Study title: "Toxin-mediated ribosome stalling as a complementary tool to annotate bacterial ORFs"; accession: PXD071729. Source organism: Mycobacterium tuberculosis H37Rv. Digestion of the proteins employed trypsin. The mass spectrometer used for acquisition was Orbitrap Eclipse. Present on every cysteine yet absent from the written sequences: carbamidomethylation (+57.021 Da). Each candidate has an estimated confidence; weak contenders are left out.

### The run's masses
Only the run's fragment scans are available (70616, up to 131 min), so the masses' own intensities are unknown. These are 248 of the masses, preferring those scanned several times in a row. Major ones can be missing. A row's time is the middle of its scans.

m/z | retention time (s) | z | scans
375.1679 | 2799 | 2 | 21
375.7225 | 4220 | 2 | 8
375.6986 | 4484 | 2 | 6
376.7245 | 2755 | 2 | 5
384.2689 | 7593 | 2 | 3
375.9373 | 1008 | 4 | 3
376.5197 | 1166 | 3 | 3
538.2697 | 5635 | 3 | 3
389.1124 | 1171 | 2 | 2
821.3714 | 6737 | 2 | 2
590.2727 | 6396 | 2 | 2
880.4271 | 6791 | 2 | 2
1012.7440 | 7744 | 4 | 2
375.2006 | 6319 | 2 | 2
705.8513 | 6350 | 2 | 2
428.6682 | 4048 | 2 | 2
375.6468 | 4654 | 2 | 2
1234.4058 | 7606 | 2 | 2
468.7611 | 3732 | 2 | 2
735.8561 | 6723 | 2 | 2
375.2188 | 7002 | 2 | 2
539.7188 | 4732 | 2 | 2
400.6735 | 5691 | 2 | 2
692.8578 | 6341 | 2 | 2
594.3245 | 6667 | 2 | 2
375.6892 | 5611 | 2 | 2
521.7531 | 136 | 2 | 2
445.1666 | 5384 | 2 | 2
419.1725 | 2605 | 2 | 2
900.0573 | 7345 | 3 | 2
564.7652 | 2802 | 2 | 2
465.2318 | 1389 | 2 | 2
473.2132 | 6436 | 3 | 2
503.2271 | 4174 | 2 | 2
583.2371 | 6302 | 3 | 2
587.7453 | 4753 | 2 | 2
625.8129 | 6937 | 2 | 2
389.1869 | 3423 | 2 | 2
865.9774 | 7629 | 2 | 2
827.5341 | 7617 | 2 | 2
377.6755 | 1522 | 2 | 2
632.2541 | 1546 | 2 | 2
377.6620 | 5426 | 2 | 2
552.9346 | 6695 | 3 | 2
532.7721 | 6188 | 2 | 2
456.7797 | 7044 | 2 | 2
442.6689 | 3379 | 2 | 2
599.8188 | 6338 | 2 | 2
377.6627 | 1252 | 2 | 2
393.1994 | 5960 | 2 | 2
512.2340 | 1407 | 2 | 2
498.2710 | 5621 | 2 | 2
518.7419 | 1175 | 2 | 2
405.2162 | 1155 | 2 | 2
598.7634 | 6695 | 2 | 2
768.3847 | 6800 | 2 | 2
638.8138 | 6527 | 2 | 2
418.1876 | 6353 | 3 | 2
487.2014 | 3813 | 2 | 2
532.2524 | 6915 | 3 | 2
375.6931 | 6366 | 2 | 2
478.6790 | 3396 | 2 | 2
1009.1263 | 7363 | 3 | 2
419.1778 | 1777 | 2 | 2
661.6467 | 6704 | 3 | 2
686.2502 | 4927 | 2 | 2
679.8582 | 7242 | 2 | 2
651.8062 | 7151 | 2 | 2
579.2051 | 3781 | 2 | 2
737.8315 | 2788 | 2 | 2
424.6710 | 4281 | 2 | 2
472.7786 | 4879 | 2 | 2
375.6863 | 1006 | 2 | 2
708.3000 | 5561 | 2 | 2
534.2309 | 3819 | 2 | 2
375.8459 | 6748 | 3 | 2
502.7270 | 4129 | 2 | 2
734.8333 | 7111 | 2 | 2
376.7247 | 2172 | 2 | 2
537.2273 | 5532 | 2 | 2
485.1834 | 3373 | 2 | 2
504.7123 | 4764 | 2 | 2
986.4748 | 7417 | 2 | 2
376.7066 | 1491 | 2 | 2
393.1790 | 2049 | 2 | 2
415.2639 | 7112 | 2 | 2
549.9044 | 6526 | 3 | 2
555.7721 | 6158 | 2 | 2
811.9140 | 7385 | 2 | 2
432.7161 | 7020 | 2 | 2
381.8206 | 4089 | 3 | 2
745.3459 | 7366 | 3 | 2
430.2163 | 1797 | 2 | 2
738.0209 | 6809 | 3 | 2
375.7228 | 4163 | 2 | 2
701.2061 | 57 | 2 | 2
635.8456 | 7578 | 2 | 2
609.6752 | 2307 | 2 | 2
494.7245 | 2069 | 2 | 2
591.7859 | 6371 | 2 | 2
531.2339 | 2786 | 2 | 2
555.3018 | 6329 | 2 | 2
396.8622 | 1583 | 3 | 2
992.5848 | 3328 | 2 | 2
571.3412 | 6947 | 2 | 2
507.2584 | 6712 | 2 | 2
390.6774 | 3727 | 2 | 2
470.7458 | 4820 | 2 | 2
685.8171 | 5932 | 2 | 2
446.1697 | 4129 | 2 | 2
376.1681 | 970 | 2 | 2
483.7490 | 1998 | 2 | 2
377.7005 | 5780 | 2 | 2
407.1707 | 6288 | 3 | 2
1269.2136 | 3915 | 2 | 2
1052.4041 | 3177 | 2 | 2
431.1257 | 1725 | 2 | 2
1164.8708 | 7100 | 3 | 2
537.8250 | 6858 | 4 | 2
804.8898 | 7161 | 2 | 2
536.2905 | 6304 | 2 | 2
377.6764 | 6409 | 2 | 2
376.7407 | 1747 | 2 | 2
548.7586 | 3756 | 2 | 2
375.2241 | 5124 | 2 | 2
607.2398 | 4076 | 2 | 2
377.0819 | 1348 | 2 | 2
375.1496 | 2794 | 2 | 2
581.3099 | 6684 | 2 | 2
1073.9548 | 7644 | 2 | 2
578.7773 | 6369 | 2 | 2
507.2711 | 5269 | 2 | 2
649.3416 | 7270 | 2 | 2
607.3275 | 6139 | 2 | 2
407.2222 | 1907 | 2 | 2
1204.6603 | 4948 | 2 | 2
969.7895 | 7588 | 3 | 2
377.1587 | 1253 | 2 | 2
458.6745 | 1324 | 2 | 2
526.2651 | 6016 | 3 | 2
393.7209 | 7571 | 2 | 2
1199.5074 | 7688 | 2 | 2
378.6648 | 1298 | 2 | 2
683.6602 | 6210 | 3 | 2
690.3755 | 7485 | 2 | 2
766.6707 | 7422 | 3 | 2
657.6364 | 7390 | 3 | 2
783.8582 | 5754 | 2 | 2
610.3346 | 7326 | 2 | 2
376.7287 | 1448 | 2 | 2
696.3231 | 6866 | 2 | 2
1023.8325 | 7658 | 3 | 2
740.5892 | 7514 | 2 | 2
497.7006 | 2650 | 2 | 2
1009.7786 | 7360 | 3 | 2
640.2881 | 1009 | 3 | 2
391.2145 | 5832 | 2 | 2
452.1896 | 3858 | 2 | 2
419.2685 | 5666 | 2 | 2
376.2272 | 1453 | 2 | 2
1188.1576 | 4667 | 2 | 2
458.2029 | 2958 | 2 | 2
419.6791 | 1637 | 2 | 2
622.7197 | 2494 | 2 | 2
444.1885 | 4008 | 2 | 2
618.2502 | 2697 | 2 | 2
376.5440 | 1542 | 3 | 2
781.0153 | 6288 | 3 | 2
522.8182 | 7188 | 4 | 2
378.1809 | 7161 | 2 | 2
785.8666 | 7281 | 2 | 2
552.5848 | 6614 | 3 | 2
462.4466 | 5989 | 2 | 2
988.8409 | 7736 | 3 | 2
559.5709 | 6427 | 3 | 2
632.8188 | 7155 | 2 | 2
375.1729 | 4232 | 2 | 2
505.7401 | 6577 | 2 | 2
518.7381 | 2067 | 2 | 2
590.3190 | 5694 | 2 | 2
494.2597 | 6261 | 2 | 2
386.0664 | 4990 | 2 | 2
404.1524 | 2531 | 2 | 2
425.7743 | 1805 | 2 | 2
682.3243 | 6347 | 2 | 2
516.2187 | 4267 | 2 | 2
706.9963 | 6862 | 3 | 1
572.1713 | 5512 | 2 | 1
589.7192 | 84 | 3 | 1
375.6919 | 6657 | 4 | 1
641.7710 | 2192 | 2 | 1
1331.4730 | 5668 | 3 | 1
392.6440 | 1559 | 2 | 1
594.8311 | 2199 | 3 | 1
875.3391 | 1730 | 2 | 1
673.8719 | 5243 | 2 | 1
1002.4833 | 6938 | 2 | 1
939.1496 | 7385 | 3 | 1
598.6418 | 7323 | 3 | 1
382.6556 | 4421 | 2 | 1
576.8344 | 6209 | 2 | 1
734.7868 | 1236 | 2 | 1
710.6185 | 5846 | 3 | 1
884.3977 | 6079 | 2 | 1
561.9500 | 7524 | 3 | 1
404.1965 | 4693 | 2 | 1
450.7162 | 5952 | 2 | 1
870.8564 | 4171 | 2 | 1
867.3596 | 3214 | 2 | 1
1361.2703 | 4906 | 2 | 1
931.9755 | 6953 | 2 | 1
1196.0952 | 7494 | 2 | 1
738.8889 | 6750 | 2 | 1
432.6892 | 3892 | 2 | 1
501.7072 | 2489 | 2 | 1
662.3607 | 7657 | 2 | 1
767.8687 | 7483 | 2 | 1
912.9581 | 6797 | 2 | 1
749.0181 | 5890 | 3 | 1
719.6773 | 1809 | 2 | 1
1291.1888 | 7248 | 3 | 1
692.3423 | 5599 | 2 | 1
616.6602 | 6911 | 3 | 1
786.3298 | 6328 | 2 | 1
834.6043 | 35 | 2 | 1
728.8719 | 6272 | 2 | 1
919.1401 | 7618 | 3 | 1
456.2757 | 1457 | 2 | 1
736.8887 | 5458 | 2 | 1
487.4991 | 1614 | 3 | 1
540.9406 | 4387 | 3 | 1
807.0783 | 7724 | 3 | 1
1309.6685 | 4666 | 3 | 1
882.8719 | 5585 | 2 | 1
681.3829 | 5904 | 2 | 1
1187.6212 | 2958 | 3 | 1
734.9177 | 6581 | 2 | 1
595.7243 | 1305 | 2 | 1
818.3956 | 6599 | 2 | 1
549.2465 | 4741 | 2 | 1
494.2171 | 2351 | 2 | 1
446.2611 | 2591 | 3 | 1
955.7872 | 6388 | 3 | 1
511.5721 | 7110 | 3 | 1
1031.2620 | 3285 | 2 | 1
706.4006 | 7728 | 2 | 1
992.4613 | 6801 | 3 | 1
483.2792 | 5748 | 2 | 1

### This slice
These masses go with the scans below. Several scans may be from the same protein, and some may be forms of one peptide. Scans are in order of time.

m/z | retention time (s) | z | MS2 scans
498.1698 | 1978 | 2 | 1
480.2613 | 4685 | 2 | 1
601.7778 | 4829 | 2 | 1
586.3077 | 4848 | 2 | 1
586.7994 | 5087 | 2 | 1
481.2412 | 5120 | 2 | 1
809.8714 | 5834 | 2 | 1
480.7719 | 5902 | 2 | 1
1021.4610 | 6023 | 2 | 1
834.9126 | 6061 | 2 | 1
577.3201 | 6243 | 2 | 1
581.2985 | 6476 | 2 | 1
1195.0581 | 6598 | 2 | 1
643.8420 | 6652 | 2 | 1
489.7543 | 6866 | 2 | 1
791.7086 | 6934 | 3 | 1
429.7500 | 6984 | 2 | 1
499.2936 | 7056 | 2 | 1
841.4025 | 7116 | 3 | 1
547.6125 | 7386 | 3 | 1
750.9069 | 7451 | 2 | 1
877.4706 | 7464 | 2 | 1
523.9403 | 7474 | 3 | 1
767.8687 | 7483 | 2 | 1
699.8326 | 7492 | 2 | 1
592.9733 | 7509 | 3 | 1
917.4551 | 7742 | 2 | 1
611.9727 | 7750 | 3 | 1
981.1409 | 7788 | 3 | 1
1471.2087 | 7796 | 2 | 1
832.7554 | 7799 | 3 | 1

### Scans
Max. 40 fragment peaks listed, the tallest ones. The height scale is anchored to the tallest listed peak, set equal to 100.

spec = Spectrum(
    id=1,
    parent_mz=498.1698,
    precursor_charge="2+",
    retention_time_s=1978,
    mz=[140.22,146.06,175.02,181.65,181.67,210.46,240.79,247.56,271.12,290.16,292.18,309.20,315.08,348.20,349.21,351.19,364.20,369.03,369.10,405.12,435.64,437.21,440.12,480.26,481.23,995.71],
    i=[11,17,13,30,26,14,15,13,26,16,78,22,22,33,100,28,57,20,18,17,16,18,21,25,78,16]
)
Fragment matches: -
Possible sequences: no peptide assigned

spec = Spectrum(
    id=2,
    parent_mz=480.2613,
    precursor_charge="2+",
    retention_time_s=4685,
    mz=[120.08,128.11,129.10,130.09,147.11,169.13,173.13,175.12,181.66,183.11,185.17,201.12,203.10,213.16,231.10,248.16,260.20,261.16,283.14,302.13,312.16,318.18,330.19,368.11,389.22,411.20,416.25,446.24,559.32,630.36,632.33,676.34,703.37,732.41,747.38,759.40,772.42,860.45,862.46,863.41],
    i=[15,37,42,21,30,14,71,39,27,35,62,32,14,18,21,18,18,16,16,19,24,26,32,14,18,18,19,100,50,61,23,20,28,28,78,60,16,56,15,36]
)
Fragment matches: 147.11 = y1 +K; 261.16 = y2 +N; 318.18 = y3 +G; 389.22 = y4 +A; 446.24 = y5 +G; 559.32 = y6 +I; 630.36 = y7 +A; 759.40 = y8 +E; 860.45 = y9 +T; 201.12 = b2 +VT; 129.10 = y1-H2O; 130.09 = y1-NH3; 183.11 = b2-H2O; 312.16 = b3-H2O; 173.13 = a2; 203.10 = TE-CO internal; 231.10 = TE internal; 302.13 = TEA internal
Possible sequences:
#1 VTEAIGAGNK 0.99
From: Enoyl-[acyl-carrier-protein] reductase [NADH] (inhA, P9WGR1)

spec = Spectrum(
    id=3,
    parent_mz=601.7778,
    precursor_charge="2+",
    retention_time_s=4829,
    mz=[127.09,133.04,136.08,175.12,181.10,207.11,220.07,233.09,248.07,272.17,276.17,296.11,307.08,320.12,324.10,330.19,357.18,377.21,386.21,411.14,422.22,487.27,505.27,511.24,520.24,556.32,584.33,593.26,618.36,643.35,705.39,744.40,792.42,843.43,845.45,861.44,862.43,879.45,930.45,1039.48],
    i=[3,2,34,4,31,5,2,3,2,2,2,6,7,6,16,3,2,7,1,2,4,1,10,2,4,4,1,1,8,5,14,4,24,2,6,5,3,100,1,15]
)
Fragment matches: 175.12 = y1 +R; 276.17 = y2 +T; 377.21 = y3 +T; 505.27 = y4 +Q; 618.36 = y5 +L; 705.39 = y6 +S; 792.42 = y7 +S; 879.45 = y8 +S; 1039.48 = y9 +C; 520.24 = y9++; 324.10 = b2 +YC; 411.14 = b3 +S; 487.27 = y4-H2O; 861.44 = y8-H2O; 862.43 = y8-NH3; 511.24 = y9-H2O++; 296.11 = a2; 593.26 = precursor-NH3++; 220.07 = CS-CO internal; 248.07 = CS internal; 133.04 = immonium C(cam); 136.08 = immonium Y
Possible sequences:
#1 YCSSSLQTTR 0.99
From: Probable beta-ketoacyl CoA thiolase FadA3 (fadA3, O53422)

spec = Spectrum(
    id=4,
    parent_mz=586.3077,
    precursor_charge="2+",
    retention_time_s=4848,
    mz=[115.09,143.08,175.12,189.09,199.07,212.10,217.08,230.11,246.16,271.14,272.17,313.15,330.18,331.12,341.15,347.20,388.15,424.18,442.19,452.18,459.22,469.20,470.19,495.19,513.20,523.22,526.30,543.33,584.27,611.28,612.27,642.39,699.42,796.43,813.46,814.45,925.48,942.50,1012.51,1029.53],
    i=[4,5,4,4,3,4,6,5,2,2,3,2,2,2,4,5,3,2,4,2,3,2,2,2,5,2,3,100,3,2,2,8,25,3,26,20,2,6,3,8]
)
Fragment matches: 175.12 = y1 +R; 246.16 = y2 +A; 347.20 = y3 +T; 543.33 = y5 +PV; 642.39 = y6 +V; 699.42 = y7 +G; 813.46 = y8 +N; 942.50 = y9 +E; 1029.53 = y10 +S; 143.08 = b2 +AA; 230.11 = b3 +S; 526.30 = y5-NH3; 796.43 = y8-NH3; 925.48 = y9-NH3; 1012.51 = y10-NH3; 212.10 = b3-H2O; 341.15 = b4-H2O; 513.20 = b6-NH3; 611.28 = b7-H2O; 612.27 = b7-NH3; 115.09 = a2; 189.09 = SE-CO internal; 199.07 = SE-H2O internal; 217.08 = SE internal; 271.14 = NGV internal; 331.12 = SEN internal; 388.15 = SENG internal
Possible sequences:
#1 AASENGVPVTAR 0.99
From: Uncharacterized FAD-linked oxidoreductase Rv2280 (Rv2280, P9WIT1)

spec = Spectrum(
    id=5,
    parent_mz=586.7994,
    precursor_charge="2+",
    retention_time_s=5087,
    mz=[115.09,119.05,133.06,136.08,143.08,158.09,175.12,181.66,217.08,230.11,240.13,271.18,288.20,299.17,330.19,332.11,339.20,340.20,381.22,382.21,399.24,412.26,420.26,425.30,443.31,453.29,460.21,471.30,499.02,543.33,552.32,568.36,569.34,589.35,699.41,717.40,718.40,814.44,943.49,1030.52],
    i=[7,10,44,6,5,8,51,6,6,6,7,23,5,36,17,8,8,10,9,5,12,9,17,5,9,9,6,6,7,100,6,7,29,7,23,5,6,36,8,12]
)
Relative to scan 4, this peptide measures about 0.98 Da heavier. The peaks in common include scan 4's b2, b3, y1, y5 and y7. Moved by the same mass: scan 4's y8 to 814.44, y9 to 943.49, y10 to 1030.52.
Fragment matches: 175.12 = y1 +R; 543.33 = y5; 699.41 = y7 +GV; 814.44 = y8 +N[+0.9840]; 943.49 = y9 +E; 1030.52 = y10 +S; 143.08 = b2 +AA; 230.11 = b3 +S; 158.09 = y1-NH3; 115.09 = a2; 217.08 = SE internal; 332.11 = SEN[+0.9840] internal
Possible sequences:
#1 AASEN[+0.9840]GVPVTAR 0.99
From: Uncharacterized FAD-linked oxidoreductase Rv2280 (Rv2280, P9WIT1)

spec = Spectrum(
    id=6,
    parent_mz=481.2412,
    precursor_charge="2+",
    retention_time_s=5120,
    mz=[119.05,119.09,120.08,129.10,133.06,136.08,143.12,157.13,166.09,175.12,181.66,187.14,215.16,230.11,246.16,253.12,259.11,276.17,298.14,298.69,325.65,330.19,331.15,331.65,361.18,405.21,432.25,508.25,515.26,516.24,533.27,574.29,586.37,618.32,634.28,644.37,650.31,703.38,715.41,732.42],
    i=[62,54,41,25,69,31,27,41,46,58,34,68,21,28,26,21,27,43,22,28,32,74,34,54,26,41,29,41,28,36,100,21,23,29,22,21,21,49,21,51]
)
Fragment matches: 175.12 = y1 +R; 276.17 = y2 +T; 405.21 = y3 +E; 533.27 = y4 +Q; 703.38 = y6 +GL; 259.11 = b2 +[-17.0265]-QF; 515.26 = y4-H2O; 516.24 = y4-NH3; 120.08 = immonium F
Possible sequences:
#1 [-17.0265]-QFGLQETR 0.99
From: PAC2 family protein (Rv2125, O33260)

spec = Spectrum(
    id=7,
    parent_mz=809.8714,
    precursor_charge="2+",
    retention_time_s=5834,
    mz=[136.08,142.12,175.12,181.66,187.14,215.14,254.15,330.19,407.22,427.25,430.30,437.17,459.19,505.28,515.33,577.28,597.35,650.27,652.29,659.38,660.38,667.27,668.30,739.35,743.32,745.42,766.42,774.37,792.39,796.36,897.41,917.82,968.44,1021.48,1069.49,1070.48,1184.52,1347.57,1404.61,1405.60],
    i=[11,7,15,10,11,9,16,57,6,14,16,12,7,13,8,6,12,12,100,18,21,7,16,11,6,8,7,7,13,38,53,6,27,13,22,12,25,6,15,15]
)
Fragment matches: 175.12 = y1 +R; 668.30 = y6; 739.35 = y7 +A; 796.36 = y8 +G; 897.41 = y9 +T; 968.44 = y10 +A; 1069.49 = y11 +T; 1184.52 = y12 +D; 1347.57 = y13 +Y; 1404.61 = y14 +G; 215.14 = b2 +IT; 254.15 = b3-H2O; 187.14 = a2; 437.17 = TGYD internal; 136.08 = immonium Y
Possible sequences:
#1 ITGYDTATGAGSAYDR 0.99
From: Uncharacterized protein Rv2567 (Rv2567, P9WL97) (or a close relative)

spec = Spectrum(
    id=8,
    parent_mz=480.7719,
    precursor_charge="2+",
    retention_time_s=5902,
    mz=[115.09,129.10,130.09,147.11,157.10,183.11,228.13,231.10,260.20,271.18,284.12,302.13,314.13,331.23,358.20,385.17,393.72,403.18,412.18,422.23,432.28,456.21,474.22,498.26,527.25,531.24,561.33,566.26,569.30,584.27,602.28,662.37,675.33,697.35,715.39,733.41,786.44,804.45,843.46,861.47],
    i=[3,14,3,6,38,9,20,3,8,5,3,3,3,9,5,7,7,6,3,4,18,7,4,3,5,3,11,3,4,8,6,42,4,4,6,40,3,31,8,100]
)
Fragment matches: 147.11 = y1 +K; 260.20 = y2 +L; 331.23 = y3 +A; 432.28 = y4 +T; 561.33 = y5 +E; 662.37 = y6 +T; 733.41 = y7 +A; 804.45 = y8 +A; 861.47 = y9 +G; 157.10 = b2 +VG; 228.13 = b3 +A; 130.09 = y1-NH3; 358.20 = y7-H2O++; 786.44 = y8-H2O; 393.72 = y8-H2O++; 843.46 = y9-H2O; 422.23 = y9-H2O++; 129.10 = a2; 231.10 = TE internal; 284.12 = ATE-H2O internal; 302.13 = ATE internal; 403.18 = ATET internal
Possible sequences:
#1 VGAATETALK 0.99
From: Chaperonin GroEL 1 (groEL1, P9WPE9)

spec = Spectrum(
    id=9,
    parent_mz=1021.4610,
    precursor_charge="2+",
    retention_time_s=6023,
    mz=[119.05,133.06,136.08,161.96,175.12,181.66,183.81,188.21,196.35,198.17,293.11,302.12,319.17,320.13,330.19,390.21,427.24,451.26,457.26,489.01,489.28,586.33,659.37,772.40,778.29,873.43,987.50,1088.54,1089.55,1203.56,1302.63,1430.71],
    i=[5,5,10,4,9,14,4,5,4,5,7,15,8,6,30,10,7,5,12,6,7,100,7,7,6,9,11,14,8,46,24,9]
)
Fragment matches: 175.12 = y1 +R; 319.17 = y3 +GS; 390.21 = y4 +A; 489.28 = y5 +V; 586.33 = y6 +P; 772.40 = y8 +AD; 873.43 = y9 +T; 987.50 = y10 +N; 1088.54 = y11 +T; 1203.56 = y12 +D; 1302.63 = y13 +V; 1430.71 = y14 +Q; 320.13 = b3 +TSM; 302.12 = b3-H2O; 293.11 = YE internal; 136.08 = immonium Y
Possible sequences:
#1 TSMYEQVDTNTADPVAGSR 0.99
From: Conserved protein (Rv3075c, I6YF40)

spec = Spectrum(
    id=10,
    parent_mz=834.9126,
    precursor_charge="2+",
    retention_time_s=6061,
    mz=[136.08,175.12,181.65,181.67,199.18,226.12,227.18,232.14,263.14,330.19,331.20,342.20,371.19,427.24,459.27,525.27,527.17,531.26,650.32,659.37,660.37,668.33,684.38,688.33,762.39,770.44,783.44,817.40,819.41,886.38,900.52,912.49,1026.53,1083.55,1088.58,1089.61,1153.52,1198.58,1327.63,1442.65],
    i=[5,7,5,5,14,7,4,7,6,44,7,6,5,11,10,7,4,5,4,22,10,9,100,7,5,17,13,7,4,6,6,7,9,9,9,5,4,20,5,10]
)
Fragment matches: 175.12 = y1 +R; 232.14 = y2 +G; 459.27 = y5 +GAV; 684.38 = y7 +PQ; 783.44 = y8 +V; 912.49 = y9 +E; 1026.53 = y10 +N; 1083.55 = y11 +G; 1198.58 = y12 +N[+0.9840]; 1327.63 = y13 +E; 1442.65 = y14 +D; 227.18 = b2 +IL; 342.20 = b3 +D; 886.38 = b8; 199.18 = a2; 226.12 = PQ internal
Possible sequences:
#1 ILDEN[+0.9840]GNEVPQGAVGR 0.99
From: Long-chain-fatty-acid--CoA ligase FadD13 (fadD2, P95227)

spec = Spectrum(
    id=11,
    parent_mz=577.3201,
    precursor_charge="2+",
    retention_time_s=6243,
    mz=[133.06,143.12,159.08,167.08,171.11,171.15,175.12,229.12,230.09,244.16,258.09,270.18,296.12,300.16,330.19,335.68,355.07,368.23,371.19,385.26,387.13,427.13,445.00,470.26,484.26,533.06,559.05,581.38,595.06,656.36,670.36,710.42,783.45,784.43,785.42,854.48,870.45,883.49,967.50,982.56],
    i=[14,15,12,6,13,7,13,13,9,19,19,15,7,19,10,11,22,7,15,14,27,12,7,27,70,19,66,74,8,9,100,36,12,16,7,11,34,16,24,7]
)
Fragment matches: 175.12 = y1 +R; 670.36 = y6; 335.68 = y6++; 783.45 = y7 +L; 854.48 = y8 +A; 229.12 = b2 +LD; 300.16 = b3 +A; 371.19 = b4 +A
Possible sequences:
#1 LDAALPQAQAR 0.99
From: Chaperone protein ClpB (clpB, P9WPD1)
Likely interfering peptide: AVVVQSVPEPK [z=2] - 171.11 = b2; 244.16 = y2; 270.18 = b3; 470.26 = y4; 656.36 = y6; 883.49 = y8; 982.56 = y9

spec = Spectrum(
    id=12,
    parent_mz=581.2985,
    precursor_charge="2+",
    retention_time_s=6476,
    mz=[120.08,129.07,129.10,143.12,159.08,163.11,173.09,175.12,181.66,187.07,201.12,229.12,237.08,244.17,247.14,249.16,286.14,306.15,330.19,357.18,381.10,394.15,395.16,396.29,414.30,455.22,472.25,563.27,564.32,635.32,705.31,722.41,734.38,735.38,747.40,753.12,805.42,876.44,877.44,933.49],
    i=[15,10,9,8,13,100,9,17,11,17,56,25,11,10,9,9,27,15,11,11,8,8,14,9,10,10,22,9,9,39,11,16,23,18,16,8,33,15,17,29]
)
Fragment matches: 175.12 = y1 +R; 472.25 = y4 +PAE; 635.32 = y5 +Y; 734.38 = y6 +V; 805.42 = y7 +A; 876.44 = y8 +A; 933.49 = y9 +G; 229.12 = b2 +DL; 286.14 = b3 +G; 357.18 = b4 +A; 455.22 = y4-NH3; 201.12 = a2; 129.07 = GA internal
Possible sequences:
#1 DLGAAVYPAER 0.99
From: RNA-binding protein (Rv1976c, O53977)

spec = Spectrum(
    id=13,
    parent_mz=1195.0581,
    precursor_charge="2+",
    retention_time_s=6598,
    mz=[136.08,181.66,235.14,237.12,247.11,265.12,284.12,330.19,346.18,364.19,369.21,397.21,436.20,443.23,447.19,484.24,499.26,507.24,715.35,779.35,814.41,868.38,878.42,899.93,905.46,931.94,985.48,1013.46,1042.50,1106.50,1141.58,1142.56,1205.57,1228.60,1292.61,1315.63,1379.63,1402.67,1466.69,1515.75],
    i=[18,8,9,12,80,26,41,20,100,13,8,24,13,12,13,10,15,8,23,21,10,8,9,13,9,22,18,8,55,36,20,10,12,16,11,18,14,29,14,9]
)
Fragment matches: 436.20 = y4; 507.24 = y5 +A; 779.35 = y8 +GTN; 878.42 = y9 +V; 1106.50 = y12 +GGN; 1205.57 = y13 +V; 1292.61 = y14 +S; 1379.63 = y15 +S; 1466.69 = y16 +S; 931.94 = y20++; 1013.46 = y21++ +Y; 265.12 = b2 +YT; 364.19 = b3 +V; 715.35 = y8-CH4SO; 814.41 = y9-CH4SO; 985.48 = y11-CH4SO; 1042.50 = y12-CH4SO; 1141.58 = y13-CH4SO; 1228.60 = y14-CH4SO; 1315.63 = y15-CH4SO; 1402.67 = y16-CH4SO; 1515.75 = y17-CH4SO; 899.93 = y20-CH4SO++; 247.11 = b2-H2O; 346.18 = b3-H2O; 905.46 = b8-H2O; 237.12 = a2; 284.12 = PGE internal; 397.21 = PGEL internal; 447.19 = YPGE internal; 484.24 = PGELS internal; 136.08 = immonium Y
Possible sequences:
#1 YTVYPGELSSSVGGNVGTNAGGM[+15.9949]R 0.99
From: Uncharacterized FAD-linked oxidoreductase Rv2280 (Rv2280, P9WIT1)

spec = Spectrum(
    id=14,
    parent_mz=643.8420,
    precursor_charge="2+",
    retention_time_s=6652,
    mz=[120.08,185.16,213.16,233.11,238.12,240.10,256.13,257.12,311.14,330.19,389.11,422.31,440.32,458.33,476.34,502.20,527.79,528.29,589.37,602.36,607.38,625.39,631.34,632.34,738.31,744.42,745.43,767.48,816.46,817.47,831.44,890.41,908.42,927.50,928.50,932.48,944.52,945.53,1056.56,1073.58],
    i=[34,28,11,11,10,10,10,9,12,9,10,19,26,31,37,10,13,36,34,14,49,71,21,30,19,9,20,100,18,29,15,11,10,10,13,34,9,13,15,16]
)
Fragment matches: 602.36 = y6; 831.44 = y8 +ND; 932.48 = y9 +T; 256.13 = b3 +GPT; 238.12 = b3-H2O
Possible sequences:
#1 GPTVTNDGVTVAR 0.75
From: Chaperonin GroEL 1 (groEL1, P9WPE9), if the peptide is right

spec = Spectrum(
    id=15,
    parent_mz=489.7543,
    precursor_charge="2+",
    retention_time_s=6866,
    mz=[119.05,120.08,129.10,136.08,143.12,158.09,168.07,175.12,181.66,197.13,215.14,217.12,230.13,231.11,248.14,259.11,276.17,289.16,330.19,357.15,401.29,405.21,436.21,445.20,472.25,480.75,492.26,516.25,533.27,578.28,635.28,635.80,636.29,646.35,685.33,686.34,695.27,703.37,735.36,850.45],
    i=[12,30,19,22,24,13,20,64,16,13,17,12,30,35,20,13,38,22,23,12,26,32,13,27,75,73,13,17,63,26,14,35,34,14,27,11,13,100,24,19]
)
Relative to scan 6, this peptide measures about 17.03 Da heavier. The peaks in common include scan 6's y1, y2, y3, y4 and y6.
Fragment matches: 175.12 = y1 +R; 276.17 = y2 +T; 405.21 = y3 +E; 533.27 = y4 +Q; 646.35 = y5 +L; 703.37 = y6 +G; 850.45 = y7 +F; 158.09 = y1-NH3; 516.25 = y4-NH3; 686.34 = y6-NH3; 259.11 = b2-NH3; 685.33 = b6-H2O; 248.14 = a2; 480.75 = precursor-H2O++; 120.08 = immonium F
Possible sequences:
#1 QFGLQETR 0.99
From: PAC2 family protein (Rv2125, O33260)

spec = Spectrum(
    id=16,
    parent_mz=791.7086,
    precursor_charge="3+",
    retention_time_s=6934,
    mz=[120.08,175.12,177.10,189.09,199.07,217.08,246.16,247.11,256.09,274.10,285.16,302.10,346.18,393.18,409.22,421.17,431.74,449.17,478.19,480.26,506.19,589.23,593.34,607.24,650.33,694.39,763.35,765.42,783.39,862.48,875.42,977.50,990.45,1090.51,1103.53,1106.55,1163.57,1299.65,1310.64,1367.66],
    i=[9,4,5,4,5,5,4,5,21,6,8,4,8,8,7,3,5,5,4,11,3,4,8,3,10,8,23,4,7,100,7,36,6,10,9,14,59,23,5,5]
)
Fragment matches: 175.12 = y1 +R; 763.35 = y8; 1090.51 = y12; 875.42 = y19++; 247.11 = b2-H2O; 346.18 = b3-H2O
Possible sequences:
#1 YTVYPGELSSSVGGNVGTNAGGMR 0.60
From: Uncharacterized FAD-linked oxidoreductase Rv2280 (Rv2280, P9WIT1), if the peptide is right
Likely interfering peptide: DTGFGEDPATLAYAR [z=2] - 217.08 = b2; 246.16 = y2; 274.10 = b3; 409.22 = y3; 421.17 = b4; 478.19 = b5; 480.26 = y4; 593.34 = y5; 607.24 = b6; 694.39 = y6; 765.42 = y7; 862.48 = y8; 977.50 = y9; 1106.55 = y10; 1163.57 = y11; 1310.64 = y12; 1367.66 = y13

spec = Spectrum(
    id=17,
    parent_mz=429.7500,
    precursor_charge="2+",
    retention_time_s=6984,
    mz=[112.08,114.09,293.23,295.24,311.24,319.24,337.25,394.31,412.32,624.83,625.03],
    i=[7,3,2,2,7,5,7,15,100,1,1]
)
Fragment matches: -
Possible sequences:
#1 ILDQLEK 0.60
From: Long-chain-fatty-acid--CoA ligase FadD13 (fadD2, P95227), if the peptide is right

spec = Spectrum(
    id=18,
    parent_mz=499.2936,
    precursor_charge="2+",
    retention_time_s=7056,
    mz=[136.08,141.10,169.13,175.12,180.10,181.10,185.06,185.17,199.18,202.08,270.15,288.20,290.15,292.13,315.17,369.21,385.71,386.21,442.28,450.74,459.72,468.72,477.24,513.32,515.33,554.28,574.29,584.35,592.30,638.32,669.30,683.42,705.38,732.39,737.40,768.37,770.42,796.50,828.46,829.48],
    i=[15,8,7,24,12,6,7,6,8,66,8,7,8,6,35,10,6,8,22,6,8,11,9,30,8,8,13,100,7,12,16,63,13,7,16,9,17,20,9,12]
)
Fragment matches: 175.12 = y1 +R; 288.20 = y2 +I; 442.28 = y4 +GP; 513.32 = y5 +A; 584.35 = y6 +A; 683.42 = y7 +V; 796.50 = y8 +L; 202.08 = b2 +SN; 315.17 = b3 +L; 185.06 = b2-NH3
Possible sequences:
#1 SNLVAAGPIR 0.65
#2 SNLVAAGPLR 0.30
Mass alone cannot separate the I and L versions.
From: Enoyl-[acyl-carrier-protein] reductase [NADH] (inhA, P9WGR1)

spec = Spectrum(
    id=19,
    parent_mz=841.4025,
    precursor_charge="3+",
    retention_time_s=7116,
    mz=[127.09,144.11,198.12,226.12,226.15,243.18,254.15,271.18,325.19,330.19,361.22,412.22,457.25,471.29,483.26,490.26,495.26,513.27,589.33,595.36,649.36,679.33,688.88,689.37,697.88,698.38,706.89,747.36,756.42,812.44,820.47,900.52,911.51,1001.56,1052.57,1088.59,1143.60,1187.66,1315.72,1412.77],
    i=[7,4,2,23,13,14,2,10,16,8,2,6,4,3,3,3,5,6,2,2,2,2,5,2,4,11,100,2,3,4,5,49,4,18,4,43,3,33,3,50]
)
Fragment matches: 698.38 = y7; 812.44 = y8 +N; 911.51 = y9 +V; 1143.60 = y11 +TM; 513.27 = y10-NH3++
Possible sequences:
#1 ASADAYATAEASAAQTMVNAVNAPAR 0.60
From: PE family protein PE12 (PE12, L7N693), if the peptide is right

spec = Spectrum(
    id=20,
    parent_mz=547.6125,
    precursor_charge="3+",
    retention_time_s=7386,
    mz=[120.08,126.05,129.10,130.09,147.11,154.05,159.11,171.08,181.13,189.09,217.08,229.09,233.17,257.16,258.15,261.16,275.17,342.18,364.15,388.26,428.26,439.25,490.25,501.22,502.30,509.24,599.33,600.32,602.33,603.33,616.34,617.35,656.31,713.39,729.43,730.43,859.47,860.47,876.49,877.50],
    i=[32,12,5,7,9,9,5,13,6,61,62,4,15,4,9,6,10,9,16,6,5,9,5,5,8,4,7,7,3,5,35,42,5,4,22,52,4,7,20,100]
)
Fragment matches: 147.11 = y1 +K; 509.24 = y5; 656.31 = y6 +F; 129.10 = y1-H2O; 130.09 = y1-NH3; 120.08 = immonium F
Possible sequences:
#1 LIEATAVSAEFGM[+15.9949]TGK 0.60
From: Conserved protein (Rv3075c, I6YF40), if the peptide is right
Likely interfering peptide: SEFLNNLQK [z=2] - 217.08 = b2; 275.17 = y2; 364.15 = b3; 388.26 = y3; 502.30 = y4; 616.34 = y5; 729.43 = y6; 876.49 = y7

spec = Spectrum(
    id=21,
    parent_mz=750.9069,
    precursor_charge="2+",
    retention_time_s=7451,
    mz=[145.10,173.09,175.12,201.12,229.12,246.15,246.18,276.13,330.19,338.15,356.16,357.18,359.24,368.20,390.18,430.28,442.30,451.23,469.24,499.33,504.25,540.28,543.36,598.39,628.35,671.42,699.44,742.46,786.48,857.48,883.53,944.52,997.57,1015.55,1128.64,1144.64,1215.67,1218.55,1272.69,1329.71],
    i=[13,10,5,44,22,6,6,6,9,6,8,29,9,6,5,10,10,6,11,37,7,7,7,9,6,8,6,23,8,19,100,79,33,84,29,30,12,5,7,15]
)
Fragment matches: 246.18 = y2 +VK; 442.30 = y4 +PV; 499.33 = y5 +G; 598.39 = y6 +V; 699.44 = y7 +T; 786.48 = y8 +S; 883.53 = y9 +P; 997.57 = y10 +N; 1144.64 = y11 +F; 1272.69 = y12 +Q; 229.12 = b2 +DL; 357.18 = b3 +Q; 504.25 = b4 +F; 628.35 = y12-NH3++; 201.12 = a2; 276.13 = QF internal; 390.18 = QFN internal
Possible sequences:
#1 DLQFNPSTVGPVVK 0.99
From: Long-chain-fatty-acid--CoA ligase FadD13 (fadD2, P95227)
Likely interfering peptide: TAGGSLASDAQLAALR [z=2] - 173.09 = b2; 175.12 = y1; 359.24 = y3; 430.28 = y4; 543.36 = y5; 671.42 = y6; 742.46 = y7; 857.48 = y8; 944.52 = y9; 1015.55 = y10; 1128.64 = y11; 1215.67 = y12; 1329.71 = y14

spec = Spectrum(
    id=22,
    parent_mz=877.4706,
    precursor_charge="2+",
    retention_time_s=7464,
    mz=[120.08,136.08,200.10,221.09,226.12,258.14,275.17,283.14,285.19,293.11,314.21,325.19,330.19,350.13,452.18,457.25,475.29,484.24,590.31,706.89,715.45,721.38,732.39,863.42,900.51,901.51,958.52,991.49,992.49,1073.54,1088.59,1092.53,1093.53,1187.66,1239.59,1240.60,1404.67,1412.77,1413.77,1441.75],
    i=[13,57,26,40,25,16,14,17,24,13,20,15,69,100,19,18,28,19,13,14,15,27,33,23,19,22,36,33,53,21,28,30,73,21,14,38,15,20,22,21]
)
Fragment matches: 590.31 = y6; 958.52 = y10; 1073.54 = y11 +D; 1441.75 = y15; 721.38 = y15++; 200.10 = b3 +AAG; 314.21 = y3-NH3
Possible sequences:
#1 AAGLPSAIDGPTIGSN[+0.9840]ALK 0.75
From: Conserved protein (Rv3075c, I6YF40), if the peptide is right

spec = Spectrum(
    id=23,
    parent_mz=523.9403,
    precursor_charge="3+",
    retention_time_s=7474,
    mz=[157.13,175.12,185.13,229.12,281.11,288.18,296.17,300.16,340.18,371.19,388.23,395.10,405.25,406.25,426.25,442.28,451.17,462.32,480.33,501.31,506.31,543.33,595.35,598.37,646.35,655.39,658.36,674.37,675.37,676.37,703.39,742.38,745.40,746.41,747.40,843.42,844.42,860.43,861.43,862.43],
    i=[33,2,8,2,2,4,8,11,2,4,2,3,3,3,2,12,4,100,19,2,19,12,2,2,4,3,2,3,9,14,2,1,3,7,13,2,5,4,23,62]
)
Fragment matches: 175.12 = y1 +R; 388.23 = y4 +AAA; 501.31 = y5 +L; 598.37 = y6 +P; 655.39 = y7 +G; 300.16 = b3 +ADL
Possible sequences:
#1 ADLPCGSTIGPLAAAR 0.90
From: Probable M18 family aminopeptidase 2 (apeB, P9WHT1)
Likely interfering peptide: AIDAMTPIGR [z=2] - 185.13 = b2; 371.19 = b4; 442.28 = y4; 543.33 = y5; 674.37 = y6; 745.40 = y7; 860.43 = y8

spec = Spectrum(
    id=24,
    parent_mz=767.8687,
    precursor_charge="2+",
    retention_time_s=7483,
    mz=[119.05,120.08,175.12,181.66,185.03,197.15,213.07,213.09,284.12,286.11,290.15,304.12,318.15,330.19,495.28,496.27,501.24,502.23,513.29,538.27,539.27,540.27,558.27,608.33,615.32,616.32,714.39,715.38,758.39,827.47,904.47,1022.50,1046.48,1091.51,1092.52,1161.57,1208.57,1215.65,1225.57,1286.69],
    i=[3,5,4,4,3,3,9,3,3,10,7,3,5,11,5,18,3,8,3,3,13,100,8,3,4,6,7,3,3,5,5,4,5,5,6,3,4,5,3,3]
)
Fragment matches: 175.12 = y1 +R; 616.32 = y5; 1022.50 = y9; 1208.57 = y11 +GE; 502.23 = y4-NH3; 120.08 = immonium F
Possible sequences:
#1 GTPAGETASFPTGWR 0.90
From: Transmembrane protein (Rv3686c, O69654)

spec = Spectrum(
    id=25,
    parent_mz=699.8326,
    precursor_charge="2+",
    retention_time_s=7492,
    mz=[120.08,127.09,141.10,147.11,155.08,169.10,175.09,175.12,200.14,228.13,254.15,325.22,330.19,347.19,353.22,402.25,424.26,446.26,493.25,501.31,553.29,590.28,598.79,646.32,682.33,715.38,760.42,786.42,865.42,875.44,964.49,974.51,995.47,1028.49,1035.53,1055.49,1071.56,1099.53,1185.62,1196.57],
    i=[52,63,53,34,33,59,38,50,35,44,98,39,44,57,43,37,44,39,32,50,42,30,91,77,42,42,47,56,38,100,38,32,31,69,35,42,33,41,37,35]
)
Fragment matches: 147.11 = y1 +K; 865.42 = y7; 1028.49 = y8 +Y; 1099.53 = y9 +A; 1196.57 = y10 +P; 598.79 = y10++; 200.14 = y2-H2O; 964.49 = y8-CH4SO; 1035.53 = y9-CH4SO; 590.28 = y10-NH3++; 175.09 = a2
Possible sequences:
#1 AMPAYNWM[+15.9949]TVAK 0.90
From: Enoyl-[acyl-carrier-protein] reductase [NADH] (inhA, P9WGR1)
Likely interfering peptide: APVFTAGAAPSGPVDCVVQVR [z=3] - 169.10 = b2; 175.12 = y1; 402.25 = y3; 501.31 = y4; 715.38 = b8; 760.42 = y6; 786.42 = b9; 875.44 = y7; 974.51 = y8; 1071.56 = y9

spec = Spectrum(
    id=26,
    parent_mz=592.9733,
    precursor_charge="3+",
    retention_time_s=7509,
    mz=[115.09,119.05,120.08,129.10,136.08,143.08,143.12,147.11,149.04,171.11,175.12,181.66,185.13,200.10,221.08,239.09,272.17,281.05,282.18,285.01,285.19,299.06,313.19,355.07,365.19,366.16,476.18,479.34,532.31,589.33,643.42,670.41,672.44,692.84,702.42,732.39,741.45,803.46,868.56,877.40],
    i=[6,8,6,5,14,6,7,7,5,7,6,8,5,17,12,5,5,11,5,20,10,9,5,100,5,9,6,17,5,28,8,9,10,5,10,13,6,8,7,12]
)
Fragment matches: 147.11 = y1 +K; 532.31 = y5; 589.33 = y6 +G; 702.42 = y7 +I; 803.46 = y8 +T; 143.08 = b2 +AA; 200.10 = b3 +G; 313.19 = b4 +L; 877.40 = b10; 129.10 = y1-H2O; 115.09 = a2; 285.19 = a4
Possible sequences:
#1 AAGLPSAIDGPTIGSNALK with an aluminium ion in place of three protons (+23.958 Da); the site is not settled 0.90
From: Conserved protein (Rv3075c, I6YF40)

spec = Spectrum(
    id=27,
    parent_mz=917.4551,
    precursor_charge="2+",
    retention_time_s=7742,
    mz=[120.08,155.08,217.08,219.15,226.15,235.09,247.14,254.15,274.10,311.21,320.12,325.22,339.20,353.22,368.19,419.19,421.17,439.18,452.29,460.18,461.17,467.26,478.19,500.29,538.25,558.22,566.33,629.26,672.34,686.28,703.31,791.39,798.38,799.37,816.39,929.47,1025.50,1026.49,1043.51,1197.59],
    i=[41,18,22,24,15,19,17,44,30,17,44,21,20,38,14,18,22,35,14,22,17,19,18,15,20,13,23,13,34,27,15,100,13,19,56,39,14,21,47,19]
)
Fragment matches: 235.09 = y2 +DT; 439.18 = y4 +FG; 538.25 = y5 +V; 791.39 = y8 +PGV; 478.19 = b4; 703.31 = b7 +PAG; 816.39 = b8 +I; 929.47 = b9 +L; 1043.51 = b10 +N; 1197.59 = b12 +PG; 217.08 = y2-H2O; 274.10 = y3-H2O; 421.17 = y4-H2O; 460.18 = b4-H2O; 461.17 = b4-NH3; 558.22 = b5-NH3; 629.26 = b6-NH3; 686.28 = b7-NH3; 798.38 = b8-H2O; 799.37 = b8-NH3; 1025.50 = b10-H2O; 1026.49 = b10-NH3; 155.08 = PG internal; 219.15 = VF-CO internal; 247.14 = VF internal; 254.15 = PGV internal; 320.12 = FGD internal; 339.20 = PAGI internal; 353.22 = PGVV internal; 368.19 = NPGV internal; 419.19 = VFGD internal; 452.29 = PAGIL internal; 500.29 = PGVVF internal; 566.33 = PAGILN internal; 120.08 = immonium F
Possible sequences:
#1 QSFDPAGILNPGVVFGDT 0.99
From: Uncharacterized FAD-linked oxidoreductase Rv2280 (Rv2280, P9WIT1)

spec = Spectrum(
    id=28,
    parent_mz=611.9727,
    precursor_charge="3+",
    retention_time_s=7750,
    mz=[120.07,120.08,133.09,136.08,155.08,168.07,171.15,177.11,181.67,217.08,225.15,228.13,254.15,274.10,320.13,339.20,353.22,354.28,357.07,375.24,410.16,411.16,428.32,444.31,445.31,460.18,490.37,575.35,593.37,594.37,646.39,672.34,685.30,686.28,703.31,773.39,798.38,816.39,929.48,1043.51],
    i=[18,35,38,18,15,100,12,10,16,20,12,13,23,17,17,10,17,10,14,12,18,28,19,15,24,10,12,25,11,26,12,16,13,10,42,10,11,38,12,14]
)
Same neutral mass as scan 27, in a different charge state and at about the same time. Shared peaks include scan 27's b7, b8, b9 and b10.
Fragment matches: 120.07 = y1 +T; 703.31 = b7; 816.39 = b8 +I; 929.48 = b9 +L; 1043.51 = b10 +N; 217.08 = y2-H2O; 274.10 = y3-H2O; 773.39 = y8-H2O; 460.18 = b4-H2O; 685.30 = b7-H2O; 686.28 = b7-NH3; 798.38 = b8-H2O; 254.15 = PGV internal; 320.13 = FGD internal; 339.20 = PAGI internal; 353.22 = PGVV internal; 120.08 = immonium F
Possible sequences:
#1 QSFDPAGILNPGVVFGDT 0.90
From: Uncharacterized FAD-linked oxidoreductase Rv2280 (Rv2280, P9WIT1)

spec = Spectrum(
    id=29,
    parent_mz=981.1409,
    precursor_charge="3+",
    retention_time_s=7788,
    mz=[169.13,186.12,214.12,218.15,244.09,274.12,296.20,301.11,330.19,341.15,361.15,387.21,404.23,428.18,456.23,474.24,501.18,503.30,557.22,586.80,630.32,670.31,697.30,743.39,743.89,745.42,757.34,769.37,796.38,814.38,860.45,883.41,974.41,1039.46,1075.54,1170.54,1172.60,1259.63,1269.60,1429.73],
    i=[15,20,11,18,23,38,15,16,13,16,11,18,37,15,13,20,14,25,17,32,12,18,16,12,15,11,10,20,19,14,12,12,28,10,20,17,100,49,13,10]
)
Fragment matches: 218.15 = y2 +AK; 404.23 = y3 +W; 503.30 = y4 +V; 745.42 = y6 +EI; 860.45 = y7 +D; 1075.54 = y9 +SQ; 1172.60 = y10 +P; 586.80 = y10++; 1259.63 = y11 +S; 630.32 = y11++; 1429.73 = y13 +GL; 274.12 = b2 +IC; 387.21 = b3 +L; 474.24 = b4 +S; 814.38 = b7 +PDQ; 974.41 = b8 +C; 1170.54 = b10 +PV; 1269.60 = b11 +V; 456.23 = b4-H2O; 796.38 = b7-H2O; 186.12 = VN-CO internal; 214.12 = VN internal; 244.09 = DQ internal; 296.20 = PVV internal; 301.11 = NEG internal; 341.15 = PDQ internal; 361.15 = CLS internal; 428.18 = SPDQ internal; 501.18 = PDQC internal; 557.22 = PSQDE internal; 670.31 = PSQDEI internal; 697.30 = PDQCPV internal
Possible sequences:
#1 ICLSPDQCPVVNEGLSPSQDEIVWAK 0.99
From: Conserved protein (Rv3075c, I6YF40)

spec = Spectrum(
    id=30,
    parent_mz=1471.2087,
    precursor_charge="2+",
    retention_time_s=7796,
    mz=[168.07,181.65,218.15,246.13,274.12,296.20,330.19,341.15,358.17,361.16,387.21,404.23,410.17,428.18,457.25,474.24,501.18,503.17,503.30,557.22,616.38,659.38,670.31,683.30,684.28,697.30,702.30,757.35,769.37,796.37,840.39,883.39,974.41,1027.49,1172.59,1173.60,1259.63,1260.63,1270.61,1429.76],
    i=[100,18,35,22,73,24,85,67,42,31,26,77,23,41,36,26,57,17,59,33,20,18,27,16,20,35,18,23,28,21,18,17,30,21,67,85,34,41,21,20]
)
Same neutral mass as scan 29, at another charge and at about the same time. Shared peaks include that scan's b3, b4, b8, y2, y3, y4, y10 and y11.
Fragment matches: 218.15 = y2 +AK; 404.23 = y3 +W; 503.30 = y4 +V; 616.38 = y5 +I; 1172.59 = y10; 1259.63 = y11 +S; 274.12 = b2 +IC; 387.21 = b3 +L; 474.24 = b4 +S; 974.41 = b8; 796.37 = b7-H2O; 246.13 = a2; 296.20 = PVV internal; 341.15 = PDQ internal; 361.16 = CLS internal; 428.18 = SPDQ internal; 501.18 = PDQC internal; 557.22 = PSQDE internal; 670.31 = PSQDEI internal; 697.30 = PDQCPV internal; 1173.60 = y10 isotope; 1260.63 = y11 isotope
Possible sequences:
#1 ICLSPDQCPVVNEGLSPSQDEIVWAK 0.90
From: Conserved protein (Rv3075c, I6YF40)

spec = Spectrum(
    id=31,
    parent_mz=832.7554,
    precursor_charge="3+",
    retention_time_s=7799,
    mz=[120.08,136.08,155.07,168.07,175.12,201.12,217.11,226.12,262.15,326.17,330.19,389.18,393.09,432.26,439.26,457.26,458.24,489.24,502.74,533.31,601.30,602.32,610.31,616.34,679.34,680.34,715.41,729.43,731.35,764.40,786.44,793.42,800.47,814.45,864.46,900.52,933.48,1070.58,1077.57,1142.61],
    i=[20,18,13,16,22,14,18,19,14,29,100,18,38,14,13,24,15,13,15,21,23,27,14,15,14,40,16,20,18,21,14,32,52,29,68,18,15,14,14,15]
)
Fragment matches: 175.12 = y1 +R; 262.15 = y2 +S; 432.26 = y4 +GI; 533.31 = y5 +T; 680.34 = y6 +M[+15.9949]; 793.42 = y7 +I; 864.46 = y8 +A; 1077.57 = y10 +NV; 326.17 = b3 +LPD; 439.26 = b4 +I; 602.32 = b5 +Y; 715.41 = b6 +I; 786.44 = b7 +A; 933.48 = b8 +M[+15.9949]; 616.34 = y6-CH4SO; 729.43 = y7-CH4SO; 800.47 = y8-CH4SO; 1142.61 = y11-CH4SO; 489.24 = PDIY internal; 136.08 = immonium Y
Possible sequences:
#1 LPDIYIAM[+15.9949]GQTAENVAIM[+15.9949]TGISR 0.99
From: Probable beta-ketoacyl CoA thiolase FadA3 (fadA3, O53422)

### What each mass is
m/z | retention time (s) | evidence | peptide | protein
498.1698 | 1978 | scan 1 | unknown | -
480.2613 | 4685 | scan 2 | VTEAIGAGNK | inhA
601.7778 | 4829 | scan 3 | YCSSSLQTTR | fadA3
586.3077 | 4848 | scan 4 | AASENGVPVTAR | Rv2280
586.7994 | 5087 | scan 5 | AASEN[+0.9840]GVPVTAR | Rv2280
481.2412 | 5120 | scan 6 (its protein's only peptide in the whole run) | [-17.0265]-QFGLQETR | PAC2 family protein (O33260) (rests on one peptide)
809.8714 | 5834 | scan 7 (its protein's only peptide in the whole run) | ITGYDTATGAGSAYDR | Rv2567 (or a close relative) (rests on one peptide)
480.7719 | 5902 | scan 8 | VGAATETALK | groEL1
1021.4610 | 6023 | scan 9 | TSMYEQVDTNTADPVAGSR | Conserved protein (I6YF40)
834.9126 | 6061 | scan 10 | ILDEN[+0.9840]GNEVPQGAVGR | fadD2
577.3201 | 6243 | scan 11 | LDAALPQAQAR | clpB
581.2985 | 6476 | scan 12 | DLGAAVYPAER | RNA-binding protein (O53977)
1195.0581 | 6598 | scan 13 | YTVYPGELSSSVGGNVGTNAGGM[+15.9949]R | Rv2280
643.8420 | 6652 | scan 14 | GPTVTNDGVTVAR (uncertain) | groEL1, if the peptide is right
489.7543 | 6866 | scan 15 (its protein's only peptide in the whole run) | QFGLQETR | PAC2 family protein (O33260) (rests on one peptide)
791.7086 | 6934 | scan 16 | YTVYPGELSSSVGGNVGTNAGGMR (uncertain) | Rv2280, if the peptide is right
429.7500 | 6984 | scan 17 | ILDQLEK (uncertain) | fadD2, if the peptide is right
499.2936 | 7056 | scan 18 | SNLVAAGPIR (I or L uncertain) | inhA
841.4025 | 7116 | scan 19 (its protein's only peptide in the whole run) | ASADAYATAEASAAQTMVNAVNAPAR (uncertain) | PE12, if the peptide is right (rests on one peptide)
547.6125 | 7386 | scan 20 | LIEATAVSAEFGM[+15.9949]TGK (uncertain) | Conserved protein (I6YF40), if the peptide is right
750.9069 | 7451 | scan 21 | DLQFNPSTVGPVVK | fadD2
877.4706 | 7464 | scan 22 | AAGLPSAIDGPTIGSN[+0.9840]ALK (uncertain) | Conserved protein (I6YF40), if the peptide is right
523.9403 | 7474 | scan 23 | ADLPCGSTIGPLAAAR | apeB
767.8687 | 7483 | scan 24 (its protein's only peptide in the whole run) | GTPAGETASFPTGWR | Transmembrane protein (O69654) (rests on one peptide)
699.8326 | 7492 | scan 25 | AMPAYNWM[+15.9949]TVAK | inhA
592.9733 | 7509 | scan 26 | AAGLPSAIDGPTIGSNALK + an aluminium ion in place of three protons (+23.958 Da) (site open) | Conserved protein (I6YF40)
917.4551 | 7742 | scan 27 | QSFDPAGILNPGVVFGDT | Rv2280
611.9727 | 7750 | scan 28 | QSFDPAGILNPGVVFGDT | Rv2280
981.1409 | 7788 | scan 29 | ICLSPDQCPVVNEGLSPSQDEIVWAK | Conserved protein (I6YF40)
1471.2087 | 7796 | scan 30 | ICLSPDQCPVVNEGLSPSQDEIVWAK | Conserved protein (I6YF40)
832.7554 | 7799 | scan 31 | LPDIYIAM[+15.9949]GQTAENVAIM[+15.9949]TGISR | fadA3

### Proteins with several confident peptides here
- Scans 2, 18 and 25: 3 peptides of Enoyl-[acyl-carrier-protein] reductase [NADH] (inhA, P9WGR1). These scans cover residues 78-87, 154-165 and 186-195 of its 269 residues.
- Scans 3 and 31: 2 peptides of Probable beta-ketoacyl CoA thiolase FadA3 (fadA3, O53422). These scans cover residues 89-98 and 165-187 of its 405 residues.
- Scans 4, 5, 13, 27 and 28: 3 peptides of Uncharacterized FAD-linked oxidoreductase Rv2280 (Rv2280, P9WIT1). These scans cover residues 58-69, 128-151 and 442-459 of its 459 residues. Scan 16 may belong here too.
- Scans 9, 26, 29 and 30: 3 peptides of Conserved protein (Rv3075c, I6YF40). These scans cover residues 2-20, 189-207 and 224-249 of its 307 residues. Scans 20 and 22 may belong here too.
- Scans 10 and 21: 2 peptides of Long-chain-fatty-acid--CoA ligase FadD13 (fadD2, P95227). These scans cover residues 382-395 and 401-416 of its 560 residues. Scan 17 may belong here too.